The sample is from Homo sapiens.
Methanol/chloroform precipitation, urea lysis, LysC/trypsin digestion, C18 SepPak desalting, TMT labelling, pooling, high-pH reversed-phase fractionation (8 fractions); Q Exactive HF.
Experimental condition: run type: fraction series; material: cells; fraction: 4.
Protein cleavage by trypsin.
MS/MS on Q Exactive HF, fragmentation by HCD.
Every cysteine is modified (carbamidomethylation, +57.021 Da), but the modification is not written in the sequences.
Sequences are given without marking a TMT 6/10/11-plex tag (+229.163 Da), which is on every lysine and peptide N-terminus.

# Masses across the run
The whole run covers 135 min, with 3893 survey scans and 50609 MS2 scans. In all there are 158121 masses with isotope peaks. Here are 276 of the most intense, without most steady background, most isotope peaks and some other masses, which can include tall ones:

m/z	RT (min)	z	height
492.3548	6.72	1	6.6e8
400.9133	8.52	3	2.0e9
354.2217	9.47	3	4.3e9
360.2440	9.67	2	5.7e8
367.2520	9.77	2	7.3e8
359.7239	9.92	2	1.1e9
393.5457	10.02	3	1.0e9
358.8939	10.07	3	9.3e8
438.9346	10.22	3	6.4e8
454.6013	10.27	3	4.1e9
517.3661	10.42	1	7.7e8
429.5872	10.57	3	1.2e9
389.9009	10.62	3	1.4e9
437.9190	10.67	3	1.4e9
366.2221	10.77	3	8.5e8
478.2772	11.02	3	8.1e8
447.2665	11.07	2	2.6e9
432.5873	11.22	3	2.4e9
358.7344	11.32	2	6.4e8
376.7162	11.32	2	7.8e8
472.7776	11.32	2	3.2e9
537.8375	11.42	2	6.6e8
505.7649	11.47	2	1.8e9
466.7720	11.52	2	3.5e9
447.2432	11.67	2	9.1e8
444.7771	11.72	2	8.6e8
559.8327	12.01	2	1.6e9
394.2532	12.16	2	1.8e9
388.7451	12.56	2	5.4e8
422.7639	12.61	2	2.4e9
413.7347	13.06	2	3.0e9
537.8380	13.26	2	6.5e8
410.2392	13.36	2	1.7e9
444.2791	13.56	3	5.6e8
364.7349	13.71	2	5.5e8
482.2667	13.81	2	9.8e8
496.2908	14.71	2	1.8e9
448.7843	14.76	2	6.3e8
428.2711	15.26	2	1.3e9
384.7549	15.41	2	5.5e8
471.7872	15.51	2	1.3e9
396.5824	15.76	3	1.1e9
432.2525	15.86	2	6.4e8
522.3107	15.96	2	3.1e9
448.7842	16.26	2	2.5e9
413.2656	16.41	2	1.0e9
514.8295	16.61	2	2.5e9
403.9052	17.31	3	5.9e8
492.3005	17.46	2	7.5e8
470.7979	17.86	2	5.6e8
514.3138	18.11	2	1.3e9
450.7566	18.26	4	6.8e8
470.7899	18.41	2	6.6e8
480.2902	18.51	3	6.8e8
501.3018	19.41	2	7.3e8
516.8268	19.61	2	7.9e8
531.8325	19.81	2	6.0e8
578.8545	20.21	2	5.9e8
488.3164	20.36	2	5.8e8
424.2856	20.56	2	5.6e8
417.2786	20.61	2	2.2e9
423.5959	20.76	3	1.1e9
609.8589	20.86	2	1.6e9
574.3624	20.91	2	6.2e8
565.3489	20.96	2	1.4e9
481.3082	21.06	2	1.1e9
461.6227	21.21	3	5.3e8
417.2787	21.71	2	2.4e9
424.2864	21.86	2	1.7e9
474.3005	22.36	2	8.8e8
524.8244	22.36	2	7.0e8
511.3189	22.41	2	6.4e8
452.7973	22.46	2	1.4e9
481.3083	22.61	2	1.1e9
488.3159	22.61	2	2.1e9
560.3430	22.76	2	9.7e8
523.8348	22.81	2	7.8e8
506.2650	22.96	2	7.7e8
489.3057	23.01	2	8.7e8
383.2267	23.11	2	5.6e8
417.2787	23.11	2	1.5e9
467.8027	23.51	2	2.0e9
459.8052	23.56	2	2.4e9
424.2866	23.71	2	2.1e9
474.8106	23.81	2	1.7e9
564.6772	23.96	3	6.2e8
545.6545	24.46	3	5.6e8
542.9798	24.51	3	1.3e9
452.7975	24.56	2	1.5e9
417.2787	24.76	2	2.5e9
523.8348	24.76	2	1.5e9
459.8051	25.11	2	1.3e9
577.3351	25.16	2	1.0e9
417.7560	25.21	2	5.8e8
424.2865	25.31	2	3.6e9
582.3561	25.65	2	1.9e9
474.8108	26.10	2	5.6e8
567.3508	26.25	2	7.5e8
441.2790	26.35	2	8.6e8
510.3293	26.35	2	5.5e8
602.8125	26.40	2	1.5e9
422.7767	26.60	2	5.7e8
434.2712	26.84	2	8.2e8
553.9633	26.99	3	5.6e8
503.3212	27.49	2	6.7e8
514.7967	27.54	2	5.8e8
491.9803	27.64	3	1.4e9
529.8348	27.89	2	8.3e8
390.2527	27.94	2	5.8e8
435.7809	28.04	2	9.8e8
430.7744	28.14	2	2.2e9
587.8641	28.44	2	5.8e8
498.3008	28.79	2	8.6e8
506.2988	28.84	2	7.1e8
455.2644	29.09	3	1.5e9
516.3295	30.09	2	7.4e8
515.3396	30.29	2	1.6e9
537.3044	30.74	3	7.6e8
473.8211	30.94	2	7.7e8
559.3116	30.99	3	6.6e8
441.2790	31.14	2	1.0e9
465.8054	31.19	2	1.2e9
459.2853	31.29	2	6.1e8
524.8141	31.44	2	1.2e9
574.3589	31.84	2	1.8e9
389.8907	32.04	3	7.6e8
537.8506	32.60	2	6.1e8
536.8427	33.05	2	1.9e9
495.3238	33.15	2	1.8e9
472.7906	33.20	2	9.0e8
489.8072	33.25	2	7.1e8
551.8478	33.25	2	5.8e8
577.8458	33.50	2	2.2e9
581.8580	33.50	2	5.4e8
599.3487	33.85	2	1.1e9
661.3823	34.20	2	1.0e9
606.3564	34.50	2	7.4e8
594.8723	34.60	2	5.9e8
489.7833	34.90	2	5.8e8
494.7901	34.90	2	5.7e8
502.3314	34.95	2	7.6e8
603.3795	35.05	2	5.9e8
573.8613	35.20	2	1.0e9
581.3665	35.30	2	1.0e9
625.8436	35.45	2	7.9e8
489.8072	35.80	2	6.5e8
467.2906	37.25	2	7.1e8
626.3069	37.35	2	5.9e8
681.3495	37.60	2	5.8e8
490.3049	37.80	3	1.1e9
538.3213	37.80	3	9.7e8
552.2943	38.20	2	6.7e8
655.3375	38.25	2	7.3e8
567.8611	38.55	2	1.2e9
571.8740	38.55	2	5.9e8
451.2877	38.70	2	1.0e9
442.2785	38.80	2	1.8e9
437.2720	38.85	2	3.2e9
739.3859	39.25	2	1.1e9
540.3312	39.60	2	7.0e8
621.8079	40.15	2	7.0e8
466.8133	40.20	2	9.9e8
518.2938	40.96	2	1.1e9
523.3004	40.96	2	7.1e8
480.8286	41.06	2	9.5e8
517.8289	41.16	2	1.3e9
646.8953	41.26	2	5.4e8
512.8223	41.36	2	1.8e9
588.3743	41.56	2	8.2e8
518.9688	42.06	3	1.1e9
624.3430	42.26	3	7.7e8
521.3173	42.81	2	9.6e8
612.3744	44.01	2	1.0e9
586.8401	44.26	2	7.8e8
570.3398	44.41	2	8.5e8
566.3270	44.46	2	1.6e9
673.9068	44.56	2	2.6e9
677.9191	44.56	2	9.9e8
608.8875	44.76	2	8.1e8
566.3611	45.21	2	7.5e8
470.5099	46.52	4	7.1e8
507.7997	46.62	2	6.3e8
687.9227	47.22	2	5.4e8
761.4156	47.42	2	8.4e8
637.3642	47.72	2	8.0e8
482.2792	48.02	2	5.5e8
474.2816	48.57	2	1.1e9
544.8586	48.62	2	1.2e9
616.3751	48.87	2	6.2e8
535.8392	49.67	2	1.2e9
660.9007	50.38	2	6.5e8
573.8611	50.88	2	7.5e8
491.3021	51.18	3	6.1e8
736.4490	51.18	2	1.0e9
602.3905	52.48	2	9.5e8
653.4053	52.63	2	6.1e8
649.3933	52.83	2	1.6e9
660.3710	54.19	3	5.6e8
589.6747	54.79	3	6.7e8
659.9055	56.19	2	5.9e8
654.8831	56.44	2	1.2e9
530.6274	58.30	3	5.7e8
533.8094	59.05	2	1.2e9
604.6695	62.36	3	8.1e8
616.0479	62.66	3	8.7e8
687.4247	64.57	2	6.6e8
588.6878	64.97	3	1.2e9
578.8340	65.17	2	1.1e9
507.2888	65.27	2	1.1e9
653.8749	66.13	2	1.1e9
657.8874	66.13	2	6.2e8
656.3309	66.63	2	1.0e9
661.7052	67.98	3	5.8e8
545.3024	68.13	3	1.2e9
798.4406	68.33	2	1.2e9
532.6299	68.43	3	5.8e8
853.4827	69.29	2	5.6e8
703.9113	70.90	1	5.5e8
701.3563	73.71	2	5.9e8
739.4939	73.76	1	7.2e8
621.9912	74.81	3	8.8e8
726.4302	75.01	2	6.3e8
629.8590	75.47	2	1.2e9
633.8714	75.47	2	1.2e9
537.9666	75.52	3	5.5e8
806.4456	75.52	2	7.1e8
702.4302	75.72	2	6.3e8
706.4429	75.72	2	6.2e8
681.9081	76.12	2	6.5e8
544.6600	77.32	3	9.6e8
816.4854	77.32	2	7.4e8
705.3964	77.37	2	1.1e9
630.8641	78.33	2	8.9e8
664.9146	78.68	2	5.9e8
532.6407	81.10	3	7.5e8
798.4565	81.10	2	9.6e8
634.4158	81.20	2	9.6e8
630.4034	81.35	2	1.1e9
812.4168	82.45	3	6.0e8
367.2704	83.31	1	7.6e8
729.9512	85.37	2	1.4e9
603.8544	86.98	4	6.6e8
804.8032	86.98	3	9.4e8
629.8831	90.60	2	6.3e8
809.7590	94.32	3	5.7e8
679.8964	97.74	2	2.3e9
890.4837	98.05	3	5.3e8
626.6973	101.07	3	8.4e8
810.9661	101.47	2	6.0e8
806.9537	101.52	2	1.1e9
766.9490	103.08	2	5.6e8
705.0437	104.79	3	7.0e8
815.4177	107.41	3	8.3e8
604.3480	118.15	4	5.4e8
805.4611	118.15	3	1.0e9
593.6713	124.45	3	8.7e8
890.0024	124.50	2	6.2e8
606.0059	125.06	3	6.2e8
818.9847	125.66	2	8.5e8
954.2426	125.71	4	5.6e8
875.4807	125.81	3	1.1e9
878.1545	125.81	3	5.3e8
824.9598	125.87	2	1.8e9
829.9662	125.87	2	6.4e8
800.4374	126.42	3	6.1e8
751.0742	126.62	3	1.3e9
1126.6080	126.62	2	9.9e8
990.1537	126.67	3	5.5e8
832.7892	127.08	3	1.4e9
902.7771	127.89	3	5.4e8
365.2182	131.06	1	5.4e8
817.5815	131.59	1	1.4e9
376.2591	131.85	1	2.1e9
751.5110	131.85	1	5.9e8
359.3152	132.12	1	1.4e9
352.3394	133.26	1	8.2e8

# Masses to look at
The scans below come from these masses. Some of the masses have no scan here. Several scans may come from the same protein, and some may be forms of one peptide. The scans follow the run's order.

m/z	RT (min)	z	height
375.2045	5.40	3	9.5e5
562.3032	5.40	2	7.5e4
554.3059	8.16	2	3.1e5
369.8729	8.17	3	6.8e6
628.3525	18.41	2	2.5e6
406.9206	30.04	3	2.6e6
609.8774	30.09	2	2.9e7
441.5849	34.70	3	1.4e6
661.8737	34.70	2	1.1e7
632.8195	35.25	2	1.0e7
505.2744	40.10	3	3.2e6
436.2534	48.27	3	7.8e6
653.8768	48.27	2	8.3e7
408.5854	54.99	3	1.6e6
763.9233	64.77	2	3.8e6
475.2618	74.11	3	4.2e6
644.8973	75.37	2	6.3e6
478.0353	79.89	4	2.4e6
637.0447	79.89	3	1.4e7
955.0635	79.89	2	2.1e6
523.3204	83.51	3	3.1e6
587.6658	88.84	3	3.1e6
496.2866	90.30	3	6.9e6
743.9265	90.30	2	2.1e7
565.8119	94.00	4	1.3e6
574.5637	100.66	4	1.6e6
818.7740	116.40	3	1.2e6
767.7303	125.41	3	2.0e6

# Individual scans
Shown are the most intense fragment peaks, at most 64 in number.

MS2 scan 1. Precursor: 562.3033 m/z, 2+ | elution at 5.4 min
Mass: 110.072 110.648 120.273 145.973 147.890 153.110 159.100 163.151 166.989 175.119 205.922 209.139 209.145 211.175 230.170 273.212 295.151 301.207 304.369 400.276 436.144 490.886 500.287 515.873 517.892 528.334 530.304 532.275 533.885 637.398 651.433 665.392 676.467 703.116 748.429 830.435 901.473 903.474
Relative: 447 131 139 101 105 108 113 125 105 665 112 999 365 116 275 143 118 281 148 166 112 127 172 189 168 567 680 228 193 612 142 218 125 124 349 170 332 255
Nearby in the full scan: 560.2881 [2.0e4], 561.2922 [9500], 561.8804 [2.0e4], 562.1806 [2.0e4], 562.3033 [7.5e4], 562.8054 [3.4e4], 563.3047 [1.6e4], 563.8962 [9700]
Call: AVQHM[+15.9949]HR
Match probability: 0.98
Interpreted peaks:
110.072  immonium H
175.119  y1
230.170  intact tag
273.212  a1
295.151  y2-NH3
301.207  b1
400.276  b2
528.334  b3
530.304  parent-CH4SO 2+
532.275  y4-CH4SO
637.398  a4
665.392  b4
748.429  b5-CH4SO

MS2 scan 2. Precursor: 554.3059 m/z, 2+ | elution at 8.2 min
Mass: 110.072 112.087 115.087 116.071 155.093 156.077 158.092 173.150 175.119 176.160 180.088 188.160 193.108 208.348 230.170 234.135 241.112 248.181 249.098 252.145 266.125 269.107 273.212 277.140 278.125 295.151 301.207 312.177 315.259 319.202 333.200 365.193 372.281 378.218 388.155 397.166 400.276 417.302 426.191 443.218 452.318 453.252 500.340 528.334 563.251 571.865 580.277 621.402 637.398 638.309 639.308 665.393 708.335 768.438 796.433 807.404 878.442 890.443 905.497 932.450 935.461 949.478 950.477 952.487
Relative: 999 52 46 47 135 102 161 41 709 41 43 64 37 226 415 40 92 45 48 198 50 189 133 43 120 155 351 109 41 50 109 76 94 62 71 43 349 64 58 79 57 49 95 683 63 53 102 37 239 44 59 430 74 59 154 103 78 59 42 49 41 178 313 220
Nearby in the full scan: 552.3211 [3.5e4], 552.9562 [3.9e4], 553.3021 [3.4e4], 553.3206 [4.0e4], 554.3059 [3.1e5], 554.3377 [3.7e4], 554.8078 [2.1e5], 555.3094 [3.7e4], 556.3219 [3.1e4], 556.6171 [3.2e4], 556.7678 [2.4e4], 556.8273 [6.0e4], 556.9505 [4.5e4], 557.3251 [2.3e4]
Against scan 1, this peptide measures about 15.99 Da lighter. Recurring here: that scan's b1, b2, b3, b4 and y1.
Call: AVQHMHR
Match probability: 0.99
Interpreted peaks:
110.072  immonium H
112.087  immonium R-NH3
158.092  y1-NH3
175.119  y1
230.170  intact tag
241.112  int. HM-CO
266.125  int. QH
269.107  int. HM
273.212  a1
295.151  y2-NH3
301.207  b1
312.177  y2
333.200  b4 2+
365.193  int. VQH
372.281  a2
397.166  int. QHM
400.276  b2
426.191  y3-NH3
443.218  y3
500.340  a3
528.334  b3
563.251  y4-NH3
580.277  y4
637.398  a4
665.393  b4
708.335  y5
768.438  a5
796.433  b5
807.404  y6

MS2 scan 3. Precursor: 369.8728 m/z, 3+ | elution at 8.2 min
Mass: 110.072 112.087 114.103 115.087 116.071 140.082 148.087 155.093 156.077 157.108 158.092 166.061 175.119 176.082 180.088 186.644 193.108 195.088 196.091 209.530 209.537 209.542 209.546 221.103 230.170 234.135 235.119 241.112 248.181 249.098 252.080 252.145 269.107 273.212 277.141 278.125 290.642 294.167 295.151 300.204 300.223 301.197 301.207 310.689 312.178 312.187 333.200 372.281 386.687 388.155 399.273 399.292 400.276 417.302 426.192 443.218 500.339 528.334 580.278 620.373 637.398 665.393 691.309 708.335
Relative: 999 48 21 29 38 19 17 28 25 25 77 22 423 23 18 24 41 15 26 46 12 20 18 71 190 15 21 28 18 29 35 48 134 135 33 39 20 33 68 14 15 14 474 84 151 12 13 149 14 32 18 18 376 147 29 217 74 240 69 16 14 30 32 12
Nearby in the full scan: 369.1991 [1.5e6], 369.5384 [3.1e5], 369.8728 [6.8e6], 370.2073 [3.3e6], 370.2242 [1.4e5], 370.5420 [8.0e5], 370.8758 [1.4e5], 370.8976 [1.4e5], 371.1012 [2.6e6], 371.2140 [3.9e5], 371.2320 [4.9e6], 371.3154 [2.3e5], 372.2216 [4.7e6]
Same neutral mass as scan 2, in a different charge state and at about the same time. The peaks in common include that scan's b3, b4, b4 2+, y1, y2, y3, y4 and y5.
Call: AVQHMHR
Match probability: 0.99
Interpreted peaks:
110.072  immonium H
112.087  immonium R-NH3
157.108  y1-H2O
158.092  y1-NH3
175.119  y1
230.170  intact tag
241.112  int. HM-CO
269.107  int. HM
273.212  a1
290.642  y4 2+
294.167  y2-H2O
295.151  y2-NH3
301.207  b1
312.178  y2
333.200  b4 2+
372.281  a2
400.276  b2
426.192  y3-NH3
443.218  y3
500.339  a3
528.334  b3
580.278  y4
637.398  a4
665.393  b4
691.309  y5-NH3
708.335  y5

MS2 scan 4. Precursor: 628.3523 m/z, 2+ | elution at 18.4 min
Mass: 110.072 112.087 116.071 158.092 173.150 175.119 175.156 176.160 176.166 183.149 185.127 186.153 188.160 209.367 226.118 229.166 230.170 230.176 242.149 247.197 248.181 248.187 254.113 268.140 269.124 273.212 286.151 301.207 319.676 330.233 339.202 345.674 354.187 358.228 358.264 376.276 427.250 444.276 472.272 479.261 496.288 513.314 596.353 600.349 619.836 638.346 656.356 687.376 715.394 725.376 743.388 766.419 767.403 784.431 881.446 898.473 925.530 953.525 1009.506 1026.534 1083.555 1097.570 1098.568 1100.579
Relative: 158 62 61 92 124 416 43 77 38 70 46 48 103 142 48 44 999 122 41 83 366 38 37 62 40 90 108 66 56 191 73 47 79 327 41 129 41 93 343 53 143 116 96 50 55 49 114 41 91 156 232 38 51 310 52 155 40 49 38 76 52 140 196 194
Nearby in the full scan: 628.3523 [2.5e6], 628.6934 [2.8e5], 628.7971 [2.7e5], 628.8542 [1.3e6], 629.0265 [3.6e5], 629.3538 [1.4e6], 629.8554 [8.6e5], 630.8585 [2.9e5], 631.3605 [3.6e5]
Call: QNPSSPLQR
Match probability: 0.99
Interpreted peaks:
112.087  immonium R-NH3
158.092  y1-NH3
175.119  y1
230.170  intact tag
242.149  int. LQ
286.151  y2-NH3
330.233  a1
339.202  int. PLQ
358.228  b1
444.276  a2
472.272  b2
496.288  y4-NH3
513.314  y4
600.349  y5
619.836  parent-NH3 2+
638.346  b4-H2O
656.356  b4
687.376  y6
715.394  a5
725.376  b5-H2O
743.388  b5
766.419  y7-H2O
767.403  y7-NH3
784.431  y7
881.446  y8-NH3
898.473  y8
925.530  a7
953.525  b7

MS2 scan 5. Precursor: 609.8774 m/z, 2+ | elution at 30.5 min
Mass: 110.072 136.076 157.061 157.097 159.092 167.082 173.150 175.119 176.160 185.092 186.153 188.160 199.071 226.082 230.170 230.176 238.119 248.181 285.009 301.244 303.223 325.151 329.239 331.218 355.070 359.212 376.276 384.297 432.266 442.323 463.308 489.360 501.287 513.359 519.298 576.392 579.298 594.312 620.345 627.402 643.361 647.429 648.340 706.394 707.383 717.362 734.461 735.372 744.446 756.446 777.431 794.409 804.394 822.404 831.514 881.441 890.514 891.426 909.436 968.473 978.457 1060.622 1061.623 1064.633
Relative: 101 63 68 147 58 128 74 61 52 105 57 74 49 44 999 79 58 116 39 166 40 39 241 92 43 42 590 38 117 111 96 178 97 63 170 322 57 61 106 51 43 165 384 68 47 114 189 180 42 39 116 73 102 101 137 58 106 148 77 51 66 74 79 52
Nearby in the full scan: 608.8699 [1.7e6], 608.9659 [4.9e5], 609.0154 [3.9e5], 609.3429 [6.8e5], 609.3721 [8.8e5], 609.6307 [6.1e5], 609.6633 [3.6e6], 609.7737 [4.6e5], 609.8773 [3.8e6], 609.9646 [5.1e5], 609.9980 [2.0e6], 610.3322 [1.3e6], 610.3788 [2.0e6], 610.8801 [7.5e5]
Call: VIANESK
Match probability: 0.98
Interpreted peaks:
230.170  intact tag
301.244  a1
329.239  b1
376.276  y1
442.323  b2
463.308  y2
513.359  b3
627.402  b4
706.394  y4
756.446  b5
777.431  y5
890.514  y6

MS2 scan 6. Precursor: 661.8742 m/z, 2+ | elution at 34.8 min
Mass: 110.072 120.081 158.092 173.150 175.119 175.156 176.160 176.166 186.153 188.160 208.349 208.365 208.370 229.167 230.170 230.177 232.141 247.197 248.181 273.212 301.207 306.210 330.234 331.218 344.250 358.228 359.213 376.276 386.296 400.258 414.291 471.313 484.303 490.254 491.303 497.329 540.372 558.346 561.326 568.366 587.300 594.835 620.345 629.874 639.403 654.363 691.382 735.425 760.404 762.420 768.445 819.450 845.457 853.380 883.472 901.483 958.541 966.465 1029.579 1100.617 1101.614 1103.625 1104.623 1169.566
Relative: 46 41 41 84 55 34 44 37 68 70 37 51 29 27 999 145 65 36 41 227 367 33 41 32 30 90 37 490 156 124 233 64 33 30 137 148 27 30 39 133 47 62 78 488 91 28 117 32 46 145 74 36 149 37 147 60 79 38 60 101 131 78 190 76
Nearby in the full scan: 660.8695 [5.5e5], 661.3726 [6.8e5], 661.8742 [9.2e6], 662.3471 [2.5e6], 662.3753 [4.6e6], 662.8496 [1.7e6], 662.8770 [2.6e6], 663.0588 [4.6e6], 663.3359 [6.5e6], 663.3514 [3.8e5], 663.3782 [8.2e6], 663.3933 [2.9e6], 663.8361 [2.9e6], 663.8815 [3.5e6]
Call: ALM[+15.9949]AAEDK
Match probability: 0.99
Interpreted peaks:
230.170  intact tag
273.212  a1
301.207  b1
376.276  y1
386.296  a2
414.291  b2
491.303  y2
497.329  b3-CH4SO
561.326  b3
568.366  b4-CH4SO
620.345  y3
629.874  parent-CH4SO 2+
639.403  b5-CH4SO
691.382  y4
762.420  y5
768.445  b6-CH4SO
845.457  y6-CH4SO
883.472  b7-CH4SO
958.541  y7-CH4SO

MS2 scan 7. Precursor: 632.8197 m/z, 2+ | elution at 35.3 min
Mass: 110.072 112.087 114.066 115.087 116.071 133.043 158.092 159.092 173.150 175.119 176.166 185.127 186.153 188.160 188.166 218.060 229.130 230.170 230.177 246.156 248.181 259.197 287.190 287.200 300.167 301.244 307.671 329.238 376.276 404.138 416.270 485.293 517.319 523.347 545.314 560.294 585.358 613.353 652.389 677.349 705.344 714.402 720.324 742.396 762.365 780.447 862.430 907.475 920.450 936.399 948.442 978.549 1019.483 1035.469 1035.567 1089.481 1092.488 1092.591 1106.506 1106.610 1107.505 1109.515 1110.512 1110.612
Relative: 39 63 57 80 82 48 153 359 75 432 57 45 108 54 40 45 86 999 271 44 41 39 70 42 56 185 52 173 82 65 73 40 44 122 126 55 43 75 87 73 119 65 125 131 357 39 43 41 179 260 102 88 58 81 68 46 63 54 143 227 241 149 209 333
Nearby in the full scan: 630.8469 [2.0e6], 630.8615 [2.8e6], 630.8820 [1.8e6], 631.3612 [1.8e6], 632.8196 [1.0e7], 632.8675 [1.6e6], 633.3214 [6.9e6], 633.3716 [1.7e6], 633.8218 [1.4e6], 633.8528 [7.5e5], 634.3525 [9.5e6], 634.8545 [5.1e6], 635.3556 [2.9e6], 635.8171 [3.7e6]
Call: VSECGWAAR
Match probability: 0.99
Interpreted peaks:
112.087  immonium R-NH3
133.043  immonium C(cam)
158.092  y1-NH3
159.092  immonium W
175.119  y1
229.130  y2-NH3
230.170  intact tag
246.156  y2
300.167  y3-NH3
301.244  a1
329.238  b1
404.138  int. CGW
416.270  b2
517.319  a3
545.314  b3
560.294  y5
677.349  a4
705.344  b4
720.324  y6
762.365  b5
920.450  a6
936.399  y8
948.442  b6
1019.483  b7

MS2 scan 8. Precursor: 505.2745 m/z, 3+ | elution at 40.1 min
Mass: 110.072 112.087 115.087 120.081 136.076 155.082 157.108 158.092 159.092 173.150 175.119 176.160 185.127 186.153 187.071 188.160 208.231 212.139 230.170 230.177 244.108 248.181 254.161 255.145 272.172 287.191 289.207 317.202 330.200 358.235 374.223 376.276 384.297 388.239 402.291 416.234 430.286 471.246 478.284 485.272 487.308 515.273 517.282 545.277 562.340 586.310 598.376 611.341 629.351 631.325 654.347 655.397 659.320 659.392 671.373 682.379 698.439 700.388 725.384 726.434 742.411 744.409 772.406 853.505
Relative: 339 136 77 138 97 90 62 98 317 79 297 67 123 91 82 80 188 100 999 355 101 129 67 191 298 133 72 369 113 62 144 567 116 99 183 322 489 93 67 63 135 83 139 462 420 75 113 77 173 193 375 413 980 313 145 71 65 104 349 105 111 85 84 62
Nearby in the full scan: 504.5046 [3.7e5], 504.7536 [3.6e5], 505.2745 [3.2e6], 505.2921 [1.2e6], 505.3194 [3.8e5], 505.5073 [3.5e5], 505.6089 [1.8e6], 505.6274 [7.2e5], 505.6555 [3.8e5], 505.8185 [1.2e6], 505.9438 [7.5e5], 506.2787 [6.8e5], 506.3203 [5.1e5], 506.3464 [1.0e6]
Call: GEENLAGWRPR
Match probability: 0.99
Interpreted peaks:
112.087  immonium R-NH3
157.108  y1-H2O
158.092  y1-NH3
159.092  immonium W
175.119  y1
230.170  intact tag
254.161  y2-H2O
255.145  y2-NH3
272.172  y2
287.191  b1
388.239  a2
416.234  b2
471.246  int. AGWR
485.272  y8 2+
517.282  a3
545.277  b3
631.325  a4
654.347  y5-NH3
659.320  b4
671.373  y5
725.384  y6-NH3
742.411  y6
744.409  a5
772.406  b5

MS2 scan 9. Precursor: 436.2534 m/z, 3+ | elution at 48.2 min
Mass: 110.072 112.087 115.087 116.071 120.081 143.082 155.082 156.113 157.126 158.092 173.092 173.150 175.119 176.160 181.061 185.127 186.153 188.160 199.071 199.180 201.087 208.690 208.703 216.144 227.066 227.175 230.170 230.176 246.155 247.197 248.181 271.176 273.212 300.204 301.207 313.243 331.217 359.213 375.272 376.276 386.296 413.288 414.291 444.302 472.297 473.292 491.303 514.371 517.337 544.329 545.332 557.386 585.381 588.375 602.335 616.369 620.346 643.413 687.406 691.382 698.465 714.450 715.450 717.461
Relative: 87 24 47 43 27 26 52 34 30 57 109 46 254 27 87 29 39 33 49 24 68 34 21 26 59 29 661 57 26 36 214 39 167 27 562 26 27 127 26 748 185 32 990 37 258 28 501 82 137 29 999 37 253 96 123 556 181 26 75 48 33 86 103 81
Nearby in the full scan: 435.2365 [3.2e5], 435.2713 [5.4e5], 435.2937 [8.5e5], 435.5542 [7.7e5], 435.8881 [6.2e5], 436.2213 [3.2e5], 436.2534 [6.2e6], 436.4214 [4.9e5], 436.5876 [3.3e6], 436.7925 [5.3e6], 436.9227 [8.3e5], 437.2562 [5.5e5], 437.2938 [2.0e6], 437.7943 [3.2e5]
Compared with scan 6, this peptide measures about 16.00 Da lighter. The peaks in common include scan 6's b1, b2, y1, y2, y3 and y4. Moved by the same mass: scan 6's b3 to 545.332.
Call: ALMAAEDK
Match probability: 0.99
Interpreted peaks:
115.087  int. AA-CO
143.082  int. AA
173.092  int. AE-CO
201.087  int. AE
230.170  intact tag
246.155  y2 2+
273.212  a1
301.207  b1
376.276  y1
386.296  a2
414.291  b2
473.292  y2-H2O
491.303  y2
517.337  a3
545.332  b3
588.375  a4
602.335  y3-H2O
616.369  b4
620.346  y3
687.406  b5
691.382  y4

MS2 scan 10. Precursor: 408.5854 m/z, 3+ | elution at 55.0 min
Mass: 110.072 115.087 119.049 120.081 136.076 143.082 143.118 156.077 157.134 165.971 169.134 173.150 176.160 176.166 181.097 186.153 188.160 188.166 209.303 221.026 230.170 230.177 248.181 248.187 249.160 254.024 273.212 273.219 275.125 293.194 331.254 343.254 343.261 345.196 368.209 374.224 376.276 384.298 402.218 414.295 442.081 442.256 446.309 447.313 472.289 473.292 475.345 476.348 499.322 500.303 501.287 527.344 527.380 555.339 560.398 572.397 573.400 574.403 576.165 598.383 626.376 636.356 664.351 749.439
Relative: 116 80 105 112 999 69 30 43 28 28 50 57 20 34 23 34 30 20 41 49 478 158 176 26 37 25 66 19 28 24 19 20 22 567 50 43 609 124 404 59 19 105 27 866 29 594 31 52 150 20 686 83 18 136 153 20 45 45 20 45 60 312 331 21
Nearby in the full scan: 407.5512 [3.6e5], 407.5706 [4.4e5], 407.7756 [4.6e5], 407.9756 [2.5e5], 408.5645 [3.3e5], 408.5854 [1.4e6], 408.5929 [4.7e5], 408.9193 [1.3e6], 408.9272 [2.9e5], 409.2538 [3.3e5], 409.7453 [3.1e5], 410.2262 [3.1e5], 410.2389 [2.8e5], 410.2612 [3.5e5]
Call: AAEYIAK
Match probability: 0.80
Alternatives: something else - 0.20
Interpreted peaks:
136.076  immonium Y
230.170  intact tag
273.212  a1
376.276  y1
447.313  y2
473.292  a3
501.287  b3
560.398  y3
636.356  a4
664.351  b4

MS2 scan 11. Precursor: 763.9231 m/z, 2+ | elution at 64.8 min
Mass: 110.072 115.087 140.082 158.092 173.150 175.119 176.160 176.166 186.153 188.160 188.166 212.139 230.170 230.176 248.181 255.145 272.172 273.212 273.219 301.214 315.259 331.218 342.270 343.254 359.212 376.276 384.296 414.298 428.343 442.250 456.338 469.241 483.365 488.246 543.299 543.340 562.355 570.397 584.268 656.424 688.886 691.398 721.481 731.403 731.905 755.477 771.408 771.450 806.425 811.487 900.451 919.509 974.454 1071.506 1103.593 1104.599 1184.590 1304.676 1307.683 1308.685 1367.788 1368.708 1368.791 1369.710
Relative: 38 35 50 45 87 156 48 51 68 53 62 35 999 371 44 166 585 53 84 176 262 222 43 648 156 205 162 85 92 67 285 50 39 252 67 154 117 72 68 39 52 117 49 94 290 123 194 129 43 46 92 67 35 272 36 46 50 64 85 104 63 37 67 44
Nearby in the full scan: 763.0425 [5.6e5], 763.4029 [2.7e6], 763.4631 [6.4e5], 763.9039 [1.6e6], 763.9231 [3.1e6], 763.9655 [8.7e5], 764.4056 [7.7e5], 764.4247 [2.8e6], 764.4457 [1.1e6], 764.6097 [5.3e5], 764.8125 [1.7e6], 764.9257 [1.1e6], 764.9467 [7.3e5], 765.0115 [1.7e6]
Call: LIPGSNLDSEPR
Match probability: 0.99
Interpreted peaks:
158.092  y1-NH3
175.119  y1
230.170  intact tag
255.145  y2-NH3
272.172  y2
315.259  a1
343.254  b1
428.343  a2
456.338  b2
469.241  int. PGSNL
488.246  y4
584.268  int. PGSNLD
811.487  b6
974.454  y9
1071.506  y10
1184.590  y11

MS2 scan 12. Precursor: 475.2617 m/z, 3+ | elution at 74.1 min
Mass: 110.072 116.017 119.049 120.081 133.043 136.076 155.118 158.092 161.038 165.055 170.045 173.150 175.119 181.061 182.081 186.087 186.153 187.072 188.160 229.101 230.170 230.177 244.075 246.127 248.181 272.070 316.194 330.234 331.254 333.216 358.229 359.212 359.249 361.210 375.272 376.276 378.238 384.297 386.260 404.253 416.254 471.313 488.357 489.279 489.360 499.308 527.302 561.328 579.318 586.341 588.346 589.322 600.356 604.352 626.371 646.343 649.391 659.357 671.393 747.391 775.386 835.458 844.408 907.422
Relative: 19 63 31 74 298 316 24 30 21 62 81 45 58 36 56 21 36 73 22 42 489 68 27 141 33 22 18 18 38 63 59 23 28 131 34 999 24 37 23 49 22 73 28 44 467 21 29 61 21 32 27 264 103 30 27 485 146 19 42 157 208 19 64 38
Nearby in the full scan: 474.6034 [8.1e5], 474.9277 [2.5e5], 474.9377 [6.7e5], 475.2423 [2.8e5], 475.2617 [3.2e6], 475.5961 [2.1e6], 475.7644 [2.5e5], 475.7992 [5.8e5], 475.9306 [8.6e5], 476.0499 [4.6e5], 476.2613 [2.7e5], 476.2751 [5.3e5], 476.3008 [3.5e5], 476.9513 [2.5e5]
Call: MDLGECLK
Match probability: 0.99
Interpreted peaks:
133.043  immonium C(cam)
187.072  int. GE
230.170  intact tag
333.216  a1
359.249  y1-NH3
361.210  b1
376.276  y1
489.360  y2
561.328  a3
589.322  b3
646.343  b4
649.391  y3
747.391  a5
775.386  b5
835.458  y5

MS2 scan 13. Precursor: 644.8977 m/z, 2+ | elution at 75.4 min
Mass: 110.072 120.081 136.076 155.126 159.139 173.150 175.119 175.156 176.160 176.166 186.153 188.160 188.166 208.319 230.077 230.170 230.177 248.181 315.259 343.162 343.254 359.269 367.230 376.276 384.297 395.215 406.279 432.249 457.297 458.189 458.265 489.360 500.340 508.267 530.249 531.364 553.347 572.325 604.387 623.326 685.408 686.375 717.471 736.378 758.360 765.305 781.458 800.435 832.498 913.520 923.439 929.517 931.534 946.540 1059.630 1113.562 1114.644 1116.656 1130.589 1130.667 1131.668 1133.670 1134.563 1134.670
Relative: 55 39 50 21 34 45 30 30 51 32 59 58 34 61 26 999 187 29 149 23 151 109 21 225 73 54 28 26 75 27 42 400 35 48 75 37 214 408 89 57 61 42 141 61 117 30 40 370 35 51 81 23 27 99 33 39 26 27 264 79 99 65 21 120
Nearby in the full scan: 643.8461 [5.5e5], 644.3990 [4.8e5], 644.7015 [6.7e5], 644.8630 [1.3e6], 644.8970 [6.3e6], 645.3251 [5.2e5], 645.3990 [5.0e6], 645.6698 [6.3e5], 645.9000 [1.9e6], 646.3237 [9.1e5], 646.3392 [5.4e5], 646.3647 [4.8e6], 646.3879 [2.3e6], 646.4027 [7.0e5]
Call: INDLDLK
Match probability: 0.99
Interpreted peaks:
230.170  intact tag
315.259  a1
343.162  int. NDL
343.254  b1
376.276  y1
457.297  b2
458.189  int. NDLD
489.360  y2
572.325  b3
604.387  y3
685.408  b4
717.471  y4
800.435  b5
832.498  y5
913.520  b6
929.517  y6-NH3
946.540  y6

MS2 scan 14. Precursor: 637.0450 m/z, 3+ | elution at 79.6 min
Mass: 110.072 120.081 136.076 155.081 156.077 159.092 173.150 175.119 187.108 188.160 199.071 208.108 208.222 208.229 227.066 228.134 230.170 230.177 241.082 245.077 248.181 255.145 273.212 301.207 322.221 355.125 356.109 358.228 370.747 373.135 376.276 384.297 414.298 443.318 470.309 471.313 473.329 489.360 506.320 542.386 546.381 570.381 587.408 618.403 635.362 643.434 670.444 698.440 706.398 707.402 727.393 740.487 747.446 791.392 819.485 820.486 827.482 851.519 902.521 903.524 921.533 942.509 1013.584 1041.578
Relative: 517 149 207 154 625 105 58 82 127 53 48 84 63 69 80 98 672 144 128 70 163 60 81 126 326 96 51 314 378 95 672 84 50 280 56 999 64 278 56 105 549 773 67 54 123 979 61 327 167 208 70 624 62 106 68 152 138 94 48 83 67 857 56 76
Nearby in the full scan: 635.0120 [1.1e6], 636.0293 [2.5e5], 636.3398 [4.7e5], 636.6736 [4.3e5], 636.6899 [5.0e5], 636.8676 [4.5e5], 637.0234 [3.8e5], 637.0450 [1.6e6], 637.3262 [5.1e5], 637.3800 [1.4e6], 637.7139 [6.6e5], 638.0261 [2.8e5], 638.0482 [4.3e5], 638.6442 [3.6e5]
Call: AGIVQEDVQPPGLK
Match probability: 0.99
Interpreted peaks:
155.081  int. PG
227.066  int. ED-H2O
228.134  int. VQ
230.170  intact tag
245.077  int. ED
273.212  a1
301.207  b1
322.221  y4 2+
355.125  int. QED-H2O
358.228  b2
370.747  y5 2+
373.135  int. QED
376.276  y1
443.318  a3
471.313  b3
489.360  y2
542.386  a4
546.381  y3
570.381  b4
643.434  y4
670.444  a5
698.440  b5
740.487  y5
827.482  b6
851.519  y6-NH3
942.509  b7
1013.584  a8
1041.578  b8

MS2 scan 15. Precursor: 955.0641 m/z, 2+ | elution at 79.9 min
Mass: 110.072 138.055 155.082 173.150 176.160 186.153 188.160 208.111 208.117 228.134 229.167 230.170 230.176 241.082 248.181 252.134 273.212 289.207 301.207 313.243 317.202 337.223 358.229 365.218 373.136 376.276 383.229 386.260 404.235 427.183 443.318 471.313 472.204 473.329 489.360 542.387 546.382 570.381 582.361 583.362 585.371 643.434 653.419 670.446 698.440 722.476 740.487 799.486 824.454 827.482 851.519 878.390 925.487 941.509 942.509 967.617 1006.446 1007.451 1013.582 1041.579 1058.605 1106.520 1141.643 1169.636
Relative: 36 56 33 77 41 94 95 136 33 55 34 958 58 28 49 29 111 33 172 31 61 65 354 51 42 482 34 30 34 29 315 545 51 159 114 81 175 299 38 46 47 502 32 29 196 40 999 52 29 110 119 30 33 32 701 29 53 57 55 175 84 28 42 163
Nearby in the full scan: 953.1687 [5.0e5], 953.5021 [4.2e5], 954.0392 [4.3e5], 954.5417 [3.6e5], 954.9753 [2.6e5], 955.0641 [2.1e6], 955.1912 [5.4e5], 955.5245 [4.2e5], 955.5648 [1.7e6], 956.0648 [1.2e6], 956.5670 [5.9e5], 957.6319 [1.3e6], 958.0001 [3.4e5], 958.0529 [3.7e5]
Same neutral mass as scan 14, at another charge and at about the same time. Shared peaks include scan 14's b6, b7, b8, y1, y2, y3, y4 and y5.
Call: AGIVQEDVQPPGLK
Match probability: 0.99
Interpreted peaks:
155.082  int. PG
228.134  int. VQ
230.170  intact tag
252.134  int. PPG
273.212  a1
301.207  b1
358.229  b2
365.218  int. PPGL
373.136  int. QED
376.276  y1
443.318  a3
471.313  b3
472.204  int. VQED
489.360  y2
542.387  a4
546.382  y3
570.381  b4
643.434  y4
670.446  a5
698.440  b5
740.487  y5
799.486  a6
827.482  b6
851.519  y6-NH3
925.487  b7-NH3
942.509  b7
967.617  y7
1013.582  a8
1041.579  b8
1141.643  a9
1169.636  b9

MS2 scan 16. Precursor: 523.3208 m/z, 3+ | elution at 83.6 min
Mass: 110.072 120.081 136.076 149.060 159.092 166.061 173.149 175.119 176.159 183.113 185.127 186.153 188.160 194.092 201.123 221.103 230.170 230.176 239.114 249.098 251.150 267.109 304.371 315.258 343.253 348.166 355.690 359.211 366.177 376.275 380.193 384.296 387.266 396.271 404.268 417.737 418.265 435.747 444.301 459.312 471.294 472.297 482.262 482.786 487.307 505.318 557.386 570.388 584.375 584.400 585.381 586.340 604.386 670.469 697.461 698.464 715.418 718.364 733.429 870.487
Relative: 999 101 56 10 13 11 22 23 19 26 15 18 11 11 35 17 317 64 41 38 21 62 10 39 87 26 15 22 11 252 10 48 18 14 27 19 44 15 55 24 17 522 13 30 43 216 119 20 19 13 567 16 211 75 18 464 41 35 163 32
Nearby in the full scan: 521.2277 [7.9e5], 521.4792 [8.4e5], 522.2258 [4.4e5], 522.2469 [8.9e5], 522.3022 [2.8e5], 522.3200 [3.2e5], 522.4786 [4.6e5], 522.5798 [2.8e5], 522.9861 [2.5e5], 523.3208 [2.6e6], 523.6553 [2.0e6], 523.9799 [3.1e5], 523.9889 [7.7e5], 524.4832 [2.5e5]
Call: LELLHEVEK
Match probability: 0.99
Interpreted peaks:
110.072  immonium H
230.170  intact tag
239.114  int. HE-CO
249.098  int. HE-H2O
251.150  int. LH
267.109  int. HE
315.258  a1
343.253  b1
348.166  int. HEV-H2O
366.177  int. HEV
376.275  y1
380.193  int. LHE
418.265  b5 2+
435.747  y5 2+
444.301  a2
472.297  b2
482.786  b6 2+
487.307  y2-H2O
505.318  y2
557.386  a3
585.381  b3
604.386  y3
670.469  a4
698.464  b4
715.418  y4-H2O
733.429  y4
870.487  y5

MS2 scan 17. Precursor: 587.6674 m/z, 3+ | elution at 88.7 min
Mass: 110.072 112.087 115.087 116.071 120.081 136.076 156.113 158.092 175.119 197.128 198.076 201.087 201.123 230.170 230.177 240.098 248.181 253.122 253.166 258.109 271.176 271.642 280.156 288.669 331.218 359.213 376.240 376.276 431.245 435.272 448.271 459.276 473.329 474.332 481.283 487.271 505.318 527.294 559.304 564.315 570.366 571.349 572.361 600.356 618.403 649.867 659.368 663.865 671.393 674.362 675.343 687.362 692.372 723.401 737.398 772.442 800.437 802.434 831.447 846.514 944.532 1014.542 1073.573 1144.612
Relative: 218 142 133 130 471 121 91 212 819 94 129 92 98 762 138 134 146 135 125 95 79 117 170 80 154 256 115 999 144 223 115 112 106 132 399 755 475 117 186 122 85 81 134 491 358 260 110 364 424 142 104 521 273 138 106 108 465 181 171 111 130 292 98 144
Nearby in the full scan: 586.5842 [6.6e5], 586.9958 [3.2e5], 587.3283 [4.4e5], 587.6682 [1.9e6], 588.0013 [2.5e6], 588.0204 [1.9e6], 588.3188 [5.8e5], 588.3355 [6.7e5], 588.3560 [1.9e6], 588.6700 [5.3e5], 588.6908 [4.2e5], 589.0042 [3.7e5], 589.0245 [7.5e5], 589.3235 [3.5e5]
Call: EQLAELRQEFLR
Match probability: 0.99
Interpreted peaks:
112.087  immonium R-NH3
120.081  immonium F
158.092  y1-NH3
175.119  y1
201.087  int. AE
230.170  intact tag
240.098  int. QE-H2O
258.109  int. QE
271.176  y2-NH3
331.218  a1
359.213  b1
435.272  y3
459.276  a2
481.283  y7 2+
487.271  b2
527.294  int. ELRQ
564.315  y4
572.361  a3
600.356  b3
663.865  b9 2+
671.393  b4
674.362  y5-H2O
675.343  y5-NH3
692.372  y5
737.398  b10 2+
772.442  a5
800.437  b5
831.447  y6-NH3
944.532  y7-NH3
1073.573  y8-NH3
1144.612  y9-NH3

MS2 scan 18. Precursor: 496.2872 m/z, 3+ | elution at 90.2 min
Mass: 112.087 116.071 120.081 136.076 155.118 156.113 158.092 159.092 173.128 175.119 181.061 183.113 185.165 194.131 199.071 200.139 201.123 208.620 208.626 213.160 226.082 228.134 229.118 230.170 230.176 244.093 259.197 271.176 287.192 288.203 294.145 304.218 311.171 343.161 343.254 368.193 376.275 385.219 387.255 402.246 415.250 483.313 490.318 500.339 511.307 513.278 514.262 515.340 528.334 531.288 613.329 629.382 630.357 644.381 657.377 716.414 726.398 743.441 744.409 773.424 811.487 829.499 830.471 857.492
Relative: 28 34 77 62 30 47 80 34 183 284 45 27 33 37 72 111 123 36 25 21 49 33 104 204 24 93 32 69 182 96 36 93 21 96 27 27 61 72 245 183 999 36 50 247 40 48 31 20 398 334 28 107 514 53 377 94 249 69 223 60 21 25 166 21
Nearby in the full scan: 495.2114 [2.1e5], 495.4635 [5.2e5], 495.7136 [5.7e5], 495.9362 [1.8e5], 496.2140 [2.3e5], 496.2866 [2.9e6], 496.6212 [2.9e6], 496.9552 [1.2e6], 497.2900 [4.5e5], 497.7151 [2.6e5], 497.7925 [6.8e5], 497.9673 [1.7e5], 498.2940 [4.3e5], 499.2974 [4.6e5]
Call: GQLESIVENIR
Match probability: 0.99
Interpreted peaks:
112.087  immonium R-NH3
158.092  y1-NH3
173.128  int. SI-CO
175.119  y1
183.113  int. SI-H2O
185.165  int. IV-CO
200.139  int. NI-CO
201.123  int. SI
213.160  int. IV
226.082  int. EN-H2O
228.134  int. NI
229.118  int. VE
230.170  intact tag
244.093  int. EN
259.197  a1
271.176  y2-NH3
287.192  b1
288.203  y2
343.161  int. VEN
385.219  y3-NH3
387.255  a2
402.246  y3
415.250  b2
500.339  a3
511.307  b3-NH3
513.278  y4-H2O
514.262  y4-NH3
528.334  b3
531.288  y4
613.329  y5-NH3
629.382  a4
630.357  y5
657.377  b4
716.414  a5
726.398  b5-H2O
743.441  y6
744.409  b5
829.499  a6
830.471  y7
857.492  b6

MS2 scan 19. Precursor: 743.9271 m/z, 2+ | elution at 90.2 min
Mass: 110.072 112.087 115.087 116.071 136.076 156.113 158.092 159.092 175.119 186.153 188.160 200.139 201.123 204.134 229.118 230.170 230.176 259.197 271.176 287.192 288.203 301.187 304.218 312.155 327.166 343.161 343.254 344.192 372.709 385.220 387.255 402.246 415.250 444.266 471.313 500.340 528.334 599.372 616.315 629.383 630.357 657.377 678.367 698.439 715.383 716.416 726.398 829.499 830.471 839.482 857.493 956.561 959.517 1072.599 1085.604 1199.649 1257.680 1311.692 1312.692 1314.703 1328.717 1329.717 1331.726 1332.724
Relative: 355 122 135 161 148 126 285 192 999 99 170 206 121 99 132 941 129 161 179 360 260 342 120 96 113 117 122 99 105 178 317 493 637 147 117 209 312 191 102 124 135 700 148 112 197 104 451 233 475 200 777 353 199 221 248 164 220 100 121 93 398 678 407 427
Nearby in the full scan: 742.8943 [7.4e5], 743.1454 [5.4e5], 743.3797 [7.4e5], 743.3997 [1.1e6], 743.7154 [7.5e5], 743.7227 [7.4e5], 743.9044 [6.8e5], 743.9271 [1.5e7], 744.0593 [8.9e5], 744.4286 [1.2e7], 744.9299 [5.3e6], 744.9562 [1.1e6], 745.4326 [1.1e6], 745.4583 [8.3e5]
Same neutral mass as scan 18, in a different charge state and at about the same time. The peaks in common include scan 18's b3, b4, b6, y1, y2, y3, y5 and y7.
Call: GQLESIVENIR
Match probability: 0.99
Interpreted peaks:
112.087  immonium R-NH3
158.092  y1-NH3
175.119  y1
201.123  int. SI
229.118  int. VE
230.170  intact tag
259.197  a1
271.176  y2-NH3
287.192  b1
288.203  y2
343.161  int. VEN
385.220  y3-NH3
387.255  a2
402.246  y3
415.250  b2
500.340  a3
528.334  b3
629.383  a4
630.357  y5
657.377  b4
726.398  b5-H2O
829.499  a6
830.471  y7
839.482  b6-H2O
857.493  b6
956.561  b7
959.517  y8
1072.599  y9
1085.604  b8
1199.649  b9

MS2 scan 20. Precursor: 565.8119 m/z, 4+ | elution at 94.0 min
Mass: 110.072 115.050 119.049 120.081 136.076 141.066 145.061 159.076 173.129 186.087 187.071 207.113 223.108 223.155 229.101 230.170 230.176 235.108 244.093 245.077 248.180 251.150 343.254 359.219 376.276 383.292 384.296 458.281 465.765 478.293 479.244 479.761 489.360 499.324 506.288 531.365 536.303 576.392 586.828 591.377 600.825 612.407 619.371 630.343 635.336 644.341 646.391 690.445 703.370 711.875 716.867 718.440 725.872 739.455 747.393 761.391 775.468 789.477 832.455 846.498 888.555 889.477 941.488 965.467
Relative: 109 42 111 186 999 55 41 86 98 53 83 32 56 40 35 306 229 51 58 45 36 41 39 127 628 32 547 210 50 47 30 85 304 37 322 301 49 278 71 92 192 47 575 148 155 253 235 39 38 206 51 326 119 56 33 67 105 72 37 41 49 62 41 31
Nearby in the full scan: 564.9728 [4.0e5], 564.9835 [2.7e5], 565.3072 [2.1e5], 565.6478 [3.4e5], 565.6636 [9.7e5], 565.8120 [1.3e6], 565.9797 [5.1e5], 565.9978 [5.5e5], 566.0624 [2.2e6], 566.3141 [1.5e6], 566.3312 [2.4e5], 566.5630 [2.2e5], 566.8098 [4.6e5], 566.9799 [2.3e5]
Call: IDTRNELESYAYSLK
Match probability: 0.99
Interpreted peaks:
136.076  immonium Y
230.170  intact tag
343.254  b1
376.276  y1
458.281  b2
479.761  b6 2+
489.360  y2
536.303  b7 2+
576.392  y3
600.825  b8 2+
635.336  b9-H2O 2+
644.341  b9 2+
716.867  b10-H2O 2+
725.872  b10 2+
739.455  y4
761.391  b11 2+
941.488  b6-NH3

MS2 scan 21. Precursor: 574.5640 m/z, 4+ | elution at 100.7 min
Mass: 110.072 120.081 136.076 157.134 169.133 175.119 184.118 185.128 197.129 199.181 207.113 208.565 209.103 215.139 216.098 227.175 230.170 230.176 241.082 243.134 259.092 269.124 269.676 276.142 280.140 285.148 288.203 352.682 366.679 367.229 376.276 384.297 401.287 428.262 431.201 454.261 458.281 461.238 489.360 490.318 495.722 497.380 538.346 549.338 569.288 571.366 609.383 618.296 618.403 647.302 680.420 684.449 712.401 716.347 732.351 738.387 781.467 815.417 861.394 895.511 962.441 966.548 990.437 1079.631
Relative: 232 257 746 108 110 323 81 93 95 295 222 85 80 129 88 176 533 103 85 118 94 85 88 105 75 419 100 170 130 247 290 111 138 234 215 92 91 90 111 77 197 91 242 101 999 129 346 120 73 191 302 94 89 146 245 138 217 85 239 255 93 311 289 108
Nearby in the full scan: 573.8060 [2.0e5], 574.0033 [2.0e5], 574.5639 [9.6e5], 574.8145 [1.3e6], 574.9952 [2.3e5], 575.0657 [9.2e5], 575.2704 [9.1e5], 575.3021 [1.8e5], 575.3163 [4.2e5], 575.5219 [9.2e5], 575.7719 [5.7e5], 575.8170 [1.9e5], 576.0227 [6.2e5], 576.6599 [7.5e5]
Call: HSDYEELLLANTAAHIIR
Match probability: 0.99
Interpreted peaks:
110.072  immonium H
136.076  immonium Y
157.134  int. LA-CO
175.119  y1
184.118  b1 2+
185.128  int. LA
199.181  int. LL-CO
209.103  int. AH
215.139  int. EL-CO
216.098  int. NT
227.175  int. LL
230.170  intact tag
241.082  int. EE-H2O
243.134  int. EL
259.092  int. EE
269.676  y4 2+
276.142  b3-H2O 2+
280.140  int. AAH
285.148  b3 2+
288.203  y2
366.679  b4 2+
367.229  b1
401.287  y3
431.201  b5 2+
454.261  b2
495.722  b6 2+
538.346  y4
569.288  b3
609.383  y5
680.420  y6
732.351  b4
781.467  y7
861.394  b5
895.511  y8
962.441  a6
966.548  y9
990.437  b6
1079.631  y10

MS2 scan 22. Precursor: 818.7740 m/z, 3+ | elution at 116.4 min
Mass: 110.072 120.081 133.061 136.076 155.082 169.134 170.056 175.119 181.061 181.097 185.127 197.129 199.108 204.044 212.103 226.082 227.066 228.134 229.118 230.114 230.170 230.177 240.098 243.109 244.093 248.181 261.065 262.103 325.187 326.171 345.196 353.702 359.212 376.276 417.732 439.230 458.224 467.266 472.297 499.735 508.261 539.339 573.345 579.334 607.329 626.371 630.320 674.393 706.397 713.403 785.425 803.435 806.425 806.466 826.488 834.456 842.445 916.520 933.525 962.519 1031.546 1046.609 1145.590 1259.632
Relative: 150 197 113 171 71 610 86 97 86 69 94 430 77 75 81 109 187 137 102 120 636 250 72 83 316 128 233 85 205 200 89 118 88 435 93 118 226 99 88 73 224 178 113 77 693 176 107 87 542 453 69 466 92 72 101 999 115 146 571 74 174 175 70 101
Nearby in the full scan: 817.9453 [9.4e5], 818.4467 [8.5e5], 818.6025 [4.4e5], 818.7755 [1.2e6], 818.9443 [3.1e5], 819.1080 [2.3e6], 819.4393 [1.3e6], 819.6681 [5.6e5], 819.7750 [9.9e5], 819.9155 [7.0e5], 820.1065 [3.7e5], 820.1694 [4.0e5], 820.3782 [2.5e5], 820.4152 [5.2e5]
Call: DYVVQVIVSQPVQNPTPVEN
Match probability: 0.99
Interpreted peaks:
133.061  y1
136.076  immonium Y
230.170  intact tag
244.093  y2-H2O
262.103  y2
325.187  int. QPV
326.171  int. PVE
345.196  b1
439.230  int. PVQN
458.224  y4
508.261  b2
579.334  a3
607.329  b3
706.397  b4
806.466  a5
834.456  b5
933.525  b6
1046.609  b7

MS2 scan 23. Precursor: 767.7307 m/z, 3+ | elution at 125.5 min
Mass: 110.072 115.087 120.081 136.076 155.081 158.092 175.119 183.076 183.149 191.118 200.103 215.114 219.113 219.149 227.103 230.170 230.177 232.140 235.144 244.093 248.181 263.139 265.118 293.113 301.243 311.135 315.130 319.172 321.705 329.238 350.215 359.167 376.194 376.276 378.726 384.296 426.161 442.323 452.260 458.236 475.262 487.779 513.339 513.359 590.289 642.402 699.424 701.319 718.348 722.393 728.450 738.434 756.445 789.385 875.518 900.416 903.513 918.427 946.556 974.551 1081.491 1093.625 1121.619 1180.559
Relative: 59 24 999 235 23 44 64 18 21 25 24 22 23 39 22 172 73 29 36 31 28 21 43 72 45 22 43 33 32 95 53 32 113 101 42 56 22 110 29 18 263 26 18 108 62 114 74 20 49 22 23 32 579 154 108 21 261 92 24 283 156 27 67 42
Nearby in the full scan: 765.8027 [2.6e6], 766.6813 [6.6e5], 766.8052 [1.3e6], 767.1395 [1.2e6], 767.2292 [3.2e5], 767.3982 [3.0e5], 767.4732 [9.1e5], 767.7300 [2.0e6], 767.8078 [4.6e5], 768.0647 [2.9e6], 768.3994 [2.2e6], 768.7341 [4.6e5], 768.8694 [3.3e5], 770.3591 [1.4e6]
Call: VLAEGGFAFVYEAQDVGSGR
Match probability: 0.99
Interpreted peaks:
120.081  immonium F
136.076  immonium Y
158.092  y1-NH3
175.119  y1
191.118  int. FA-CO
200.103  int. AQ
215.114  y2-NH3
219.113  int. FA
230.170  intact tag
232.140  y2
235.144  int. VY-CO
244.093  int. QD
263.139  int. VY
265.118  int. YE-CO
293.113  int. YE
301.243  a1
315.130  int. AQD
319.172  y3
329.238  b1
359.167  y4-NH3
376.194  y4
442.323  b2
458.236  y5-NH3
475.262  y5
513.359  b3
590.289  y6
642.402  b4
699.424  b5
701.319  y7-NH3
718.348  y7
728.450  a6
738.434  b6-H2O
756.445  b6
789.385  y8
875.518  a7
900.416  y9-H2O
903.513  b7
918.427  y9
946.556  a8
974.551  b8
1081.491  y10
1093.625  a9
1121.619  b9
1180.559  y11

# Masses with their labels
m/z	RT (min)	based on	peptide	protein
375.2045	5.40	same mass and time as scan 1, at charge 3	AVQHM[+15.9949]HR	GAK
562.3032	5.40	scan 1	AVQHM[+15.9949]HR	GAK
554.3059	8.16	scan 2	AVQHMHR	GAK
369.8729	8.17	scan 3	AVQHMHR	GAK
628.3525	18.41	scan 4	QNPSSPLQR	GOLM2
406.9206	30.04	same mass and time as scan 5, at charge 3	VIANESK	ARHGAP28
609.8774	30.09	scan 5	VIANESK	ARHGAP28
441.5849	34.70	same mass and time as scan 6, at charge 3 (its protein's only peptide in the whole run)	ALM[+15.9949]AAEDK	TPM1 (or a close relative) (rests on one peptide)
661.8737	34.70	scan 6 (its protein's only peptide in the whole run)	ALM[+15.9949]AAEDK	TPM1 (or a close relative) (rests on one peptide)
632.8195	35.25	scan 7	VSECGWAAR	GAK
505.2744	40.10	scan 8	GEENLAGWRPR	KIF1B (or a close relative)
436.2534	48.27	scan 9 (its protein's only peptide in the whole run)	ALMAAEDK	TPM1 (or a close relative) (rests on one peptide)
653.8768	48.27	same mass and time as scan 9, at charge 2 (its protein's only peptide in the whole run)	ALMAAEDK	TPM1 (or a close relative) (rests on one peptide)
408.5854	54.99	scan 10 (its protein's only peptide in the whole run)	AAEYIAK (uncertain)	CHN1, if the peptide is right (rests on one peptide)
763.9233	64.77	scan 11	LIPGSNLDSEPR	GOLM2
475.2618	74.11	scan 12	MDLGECLK	LUC7L2
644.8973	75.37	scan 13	INDLDLK	KIF1B
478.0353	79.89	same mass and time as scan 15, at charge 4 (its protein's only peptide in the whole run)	AGIVQEDVQPPGLK	SMIM20 (rests on one peptide)
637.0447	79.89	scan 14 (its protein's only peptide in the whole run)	AGIVQEDVQPPGLK	SMIM20 (rests on one peptide)
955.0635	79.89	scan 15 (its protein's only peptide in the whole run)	AGIVQEDVQPPGLK	SMIM20 (rests on one peptide)
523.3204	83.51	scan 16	LELLHEVEK	KIF1B
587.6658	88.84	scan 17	EQLAELRQEFLR	GOLM2
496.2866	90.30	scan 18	GQLESIVENIR	PFKL
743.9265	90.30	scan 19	GQLESIVENIR	PFKL
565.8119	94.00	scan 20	IDTRNELESYAYSLK	HSPA5
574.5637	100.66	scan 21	HSDYEELLLANTAAHIIR	ARHGAP28
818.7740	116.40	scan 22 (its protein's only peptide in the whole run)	DYVVQVIVSQPVQNPTPVEN	UBTD2 (rests on one peptide)
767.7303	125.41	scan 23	VLAEGGFAFVYEAQDVGSGR	GAK

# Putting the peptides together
- Scans 1, 2, 3, 7 and 23: 3 peptides of Cyclin-G-associated kinase (GAK, O14976). These scans cover residues 45-64, 158-164 and 469-477 of its 1311 residues.
- Scans 4, 11 and 17: 3 peptides of Protein GOLM2 (GOLM2, Q6P4E1). These scans cover residues 128-139 and 315-335 of its 436 residues.
- Scans 5 and 21: 2 peptides of Rho GTPase-activating protein 28 (ARHGAP28, Q9P2N2). These scans cover residues 521-527 and 550-567 of its 729 residues.
- Scans 8, 13 and 16: 3 peptides of Kinesin-like protein KIF1B (KIF1B, O60333). These scans cover residues 1083-1089, 1474-1484 and 1499-1507 of its 1816 residues. 1 of the peptides could also come from a close relative.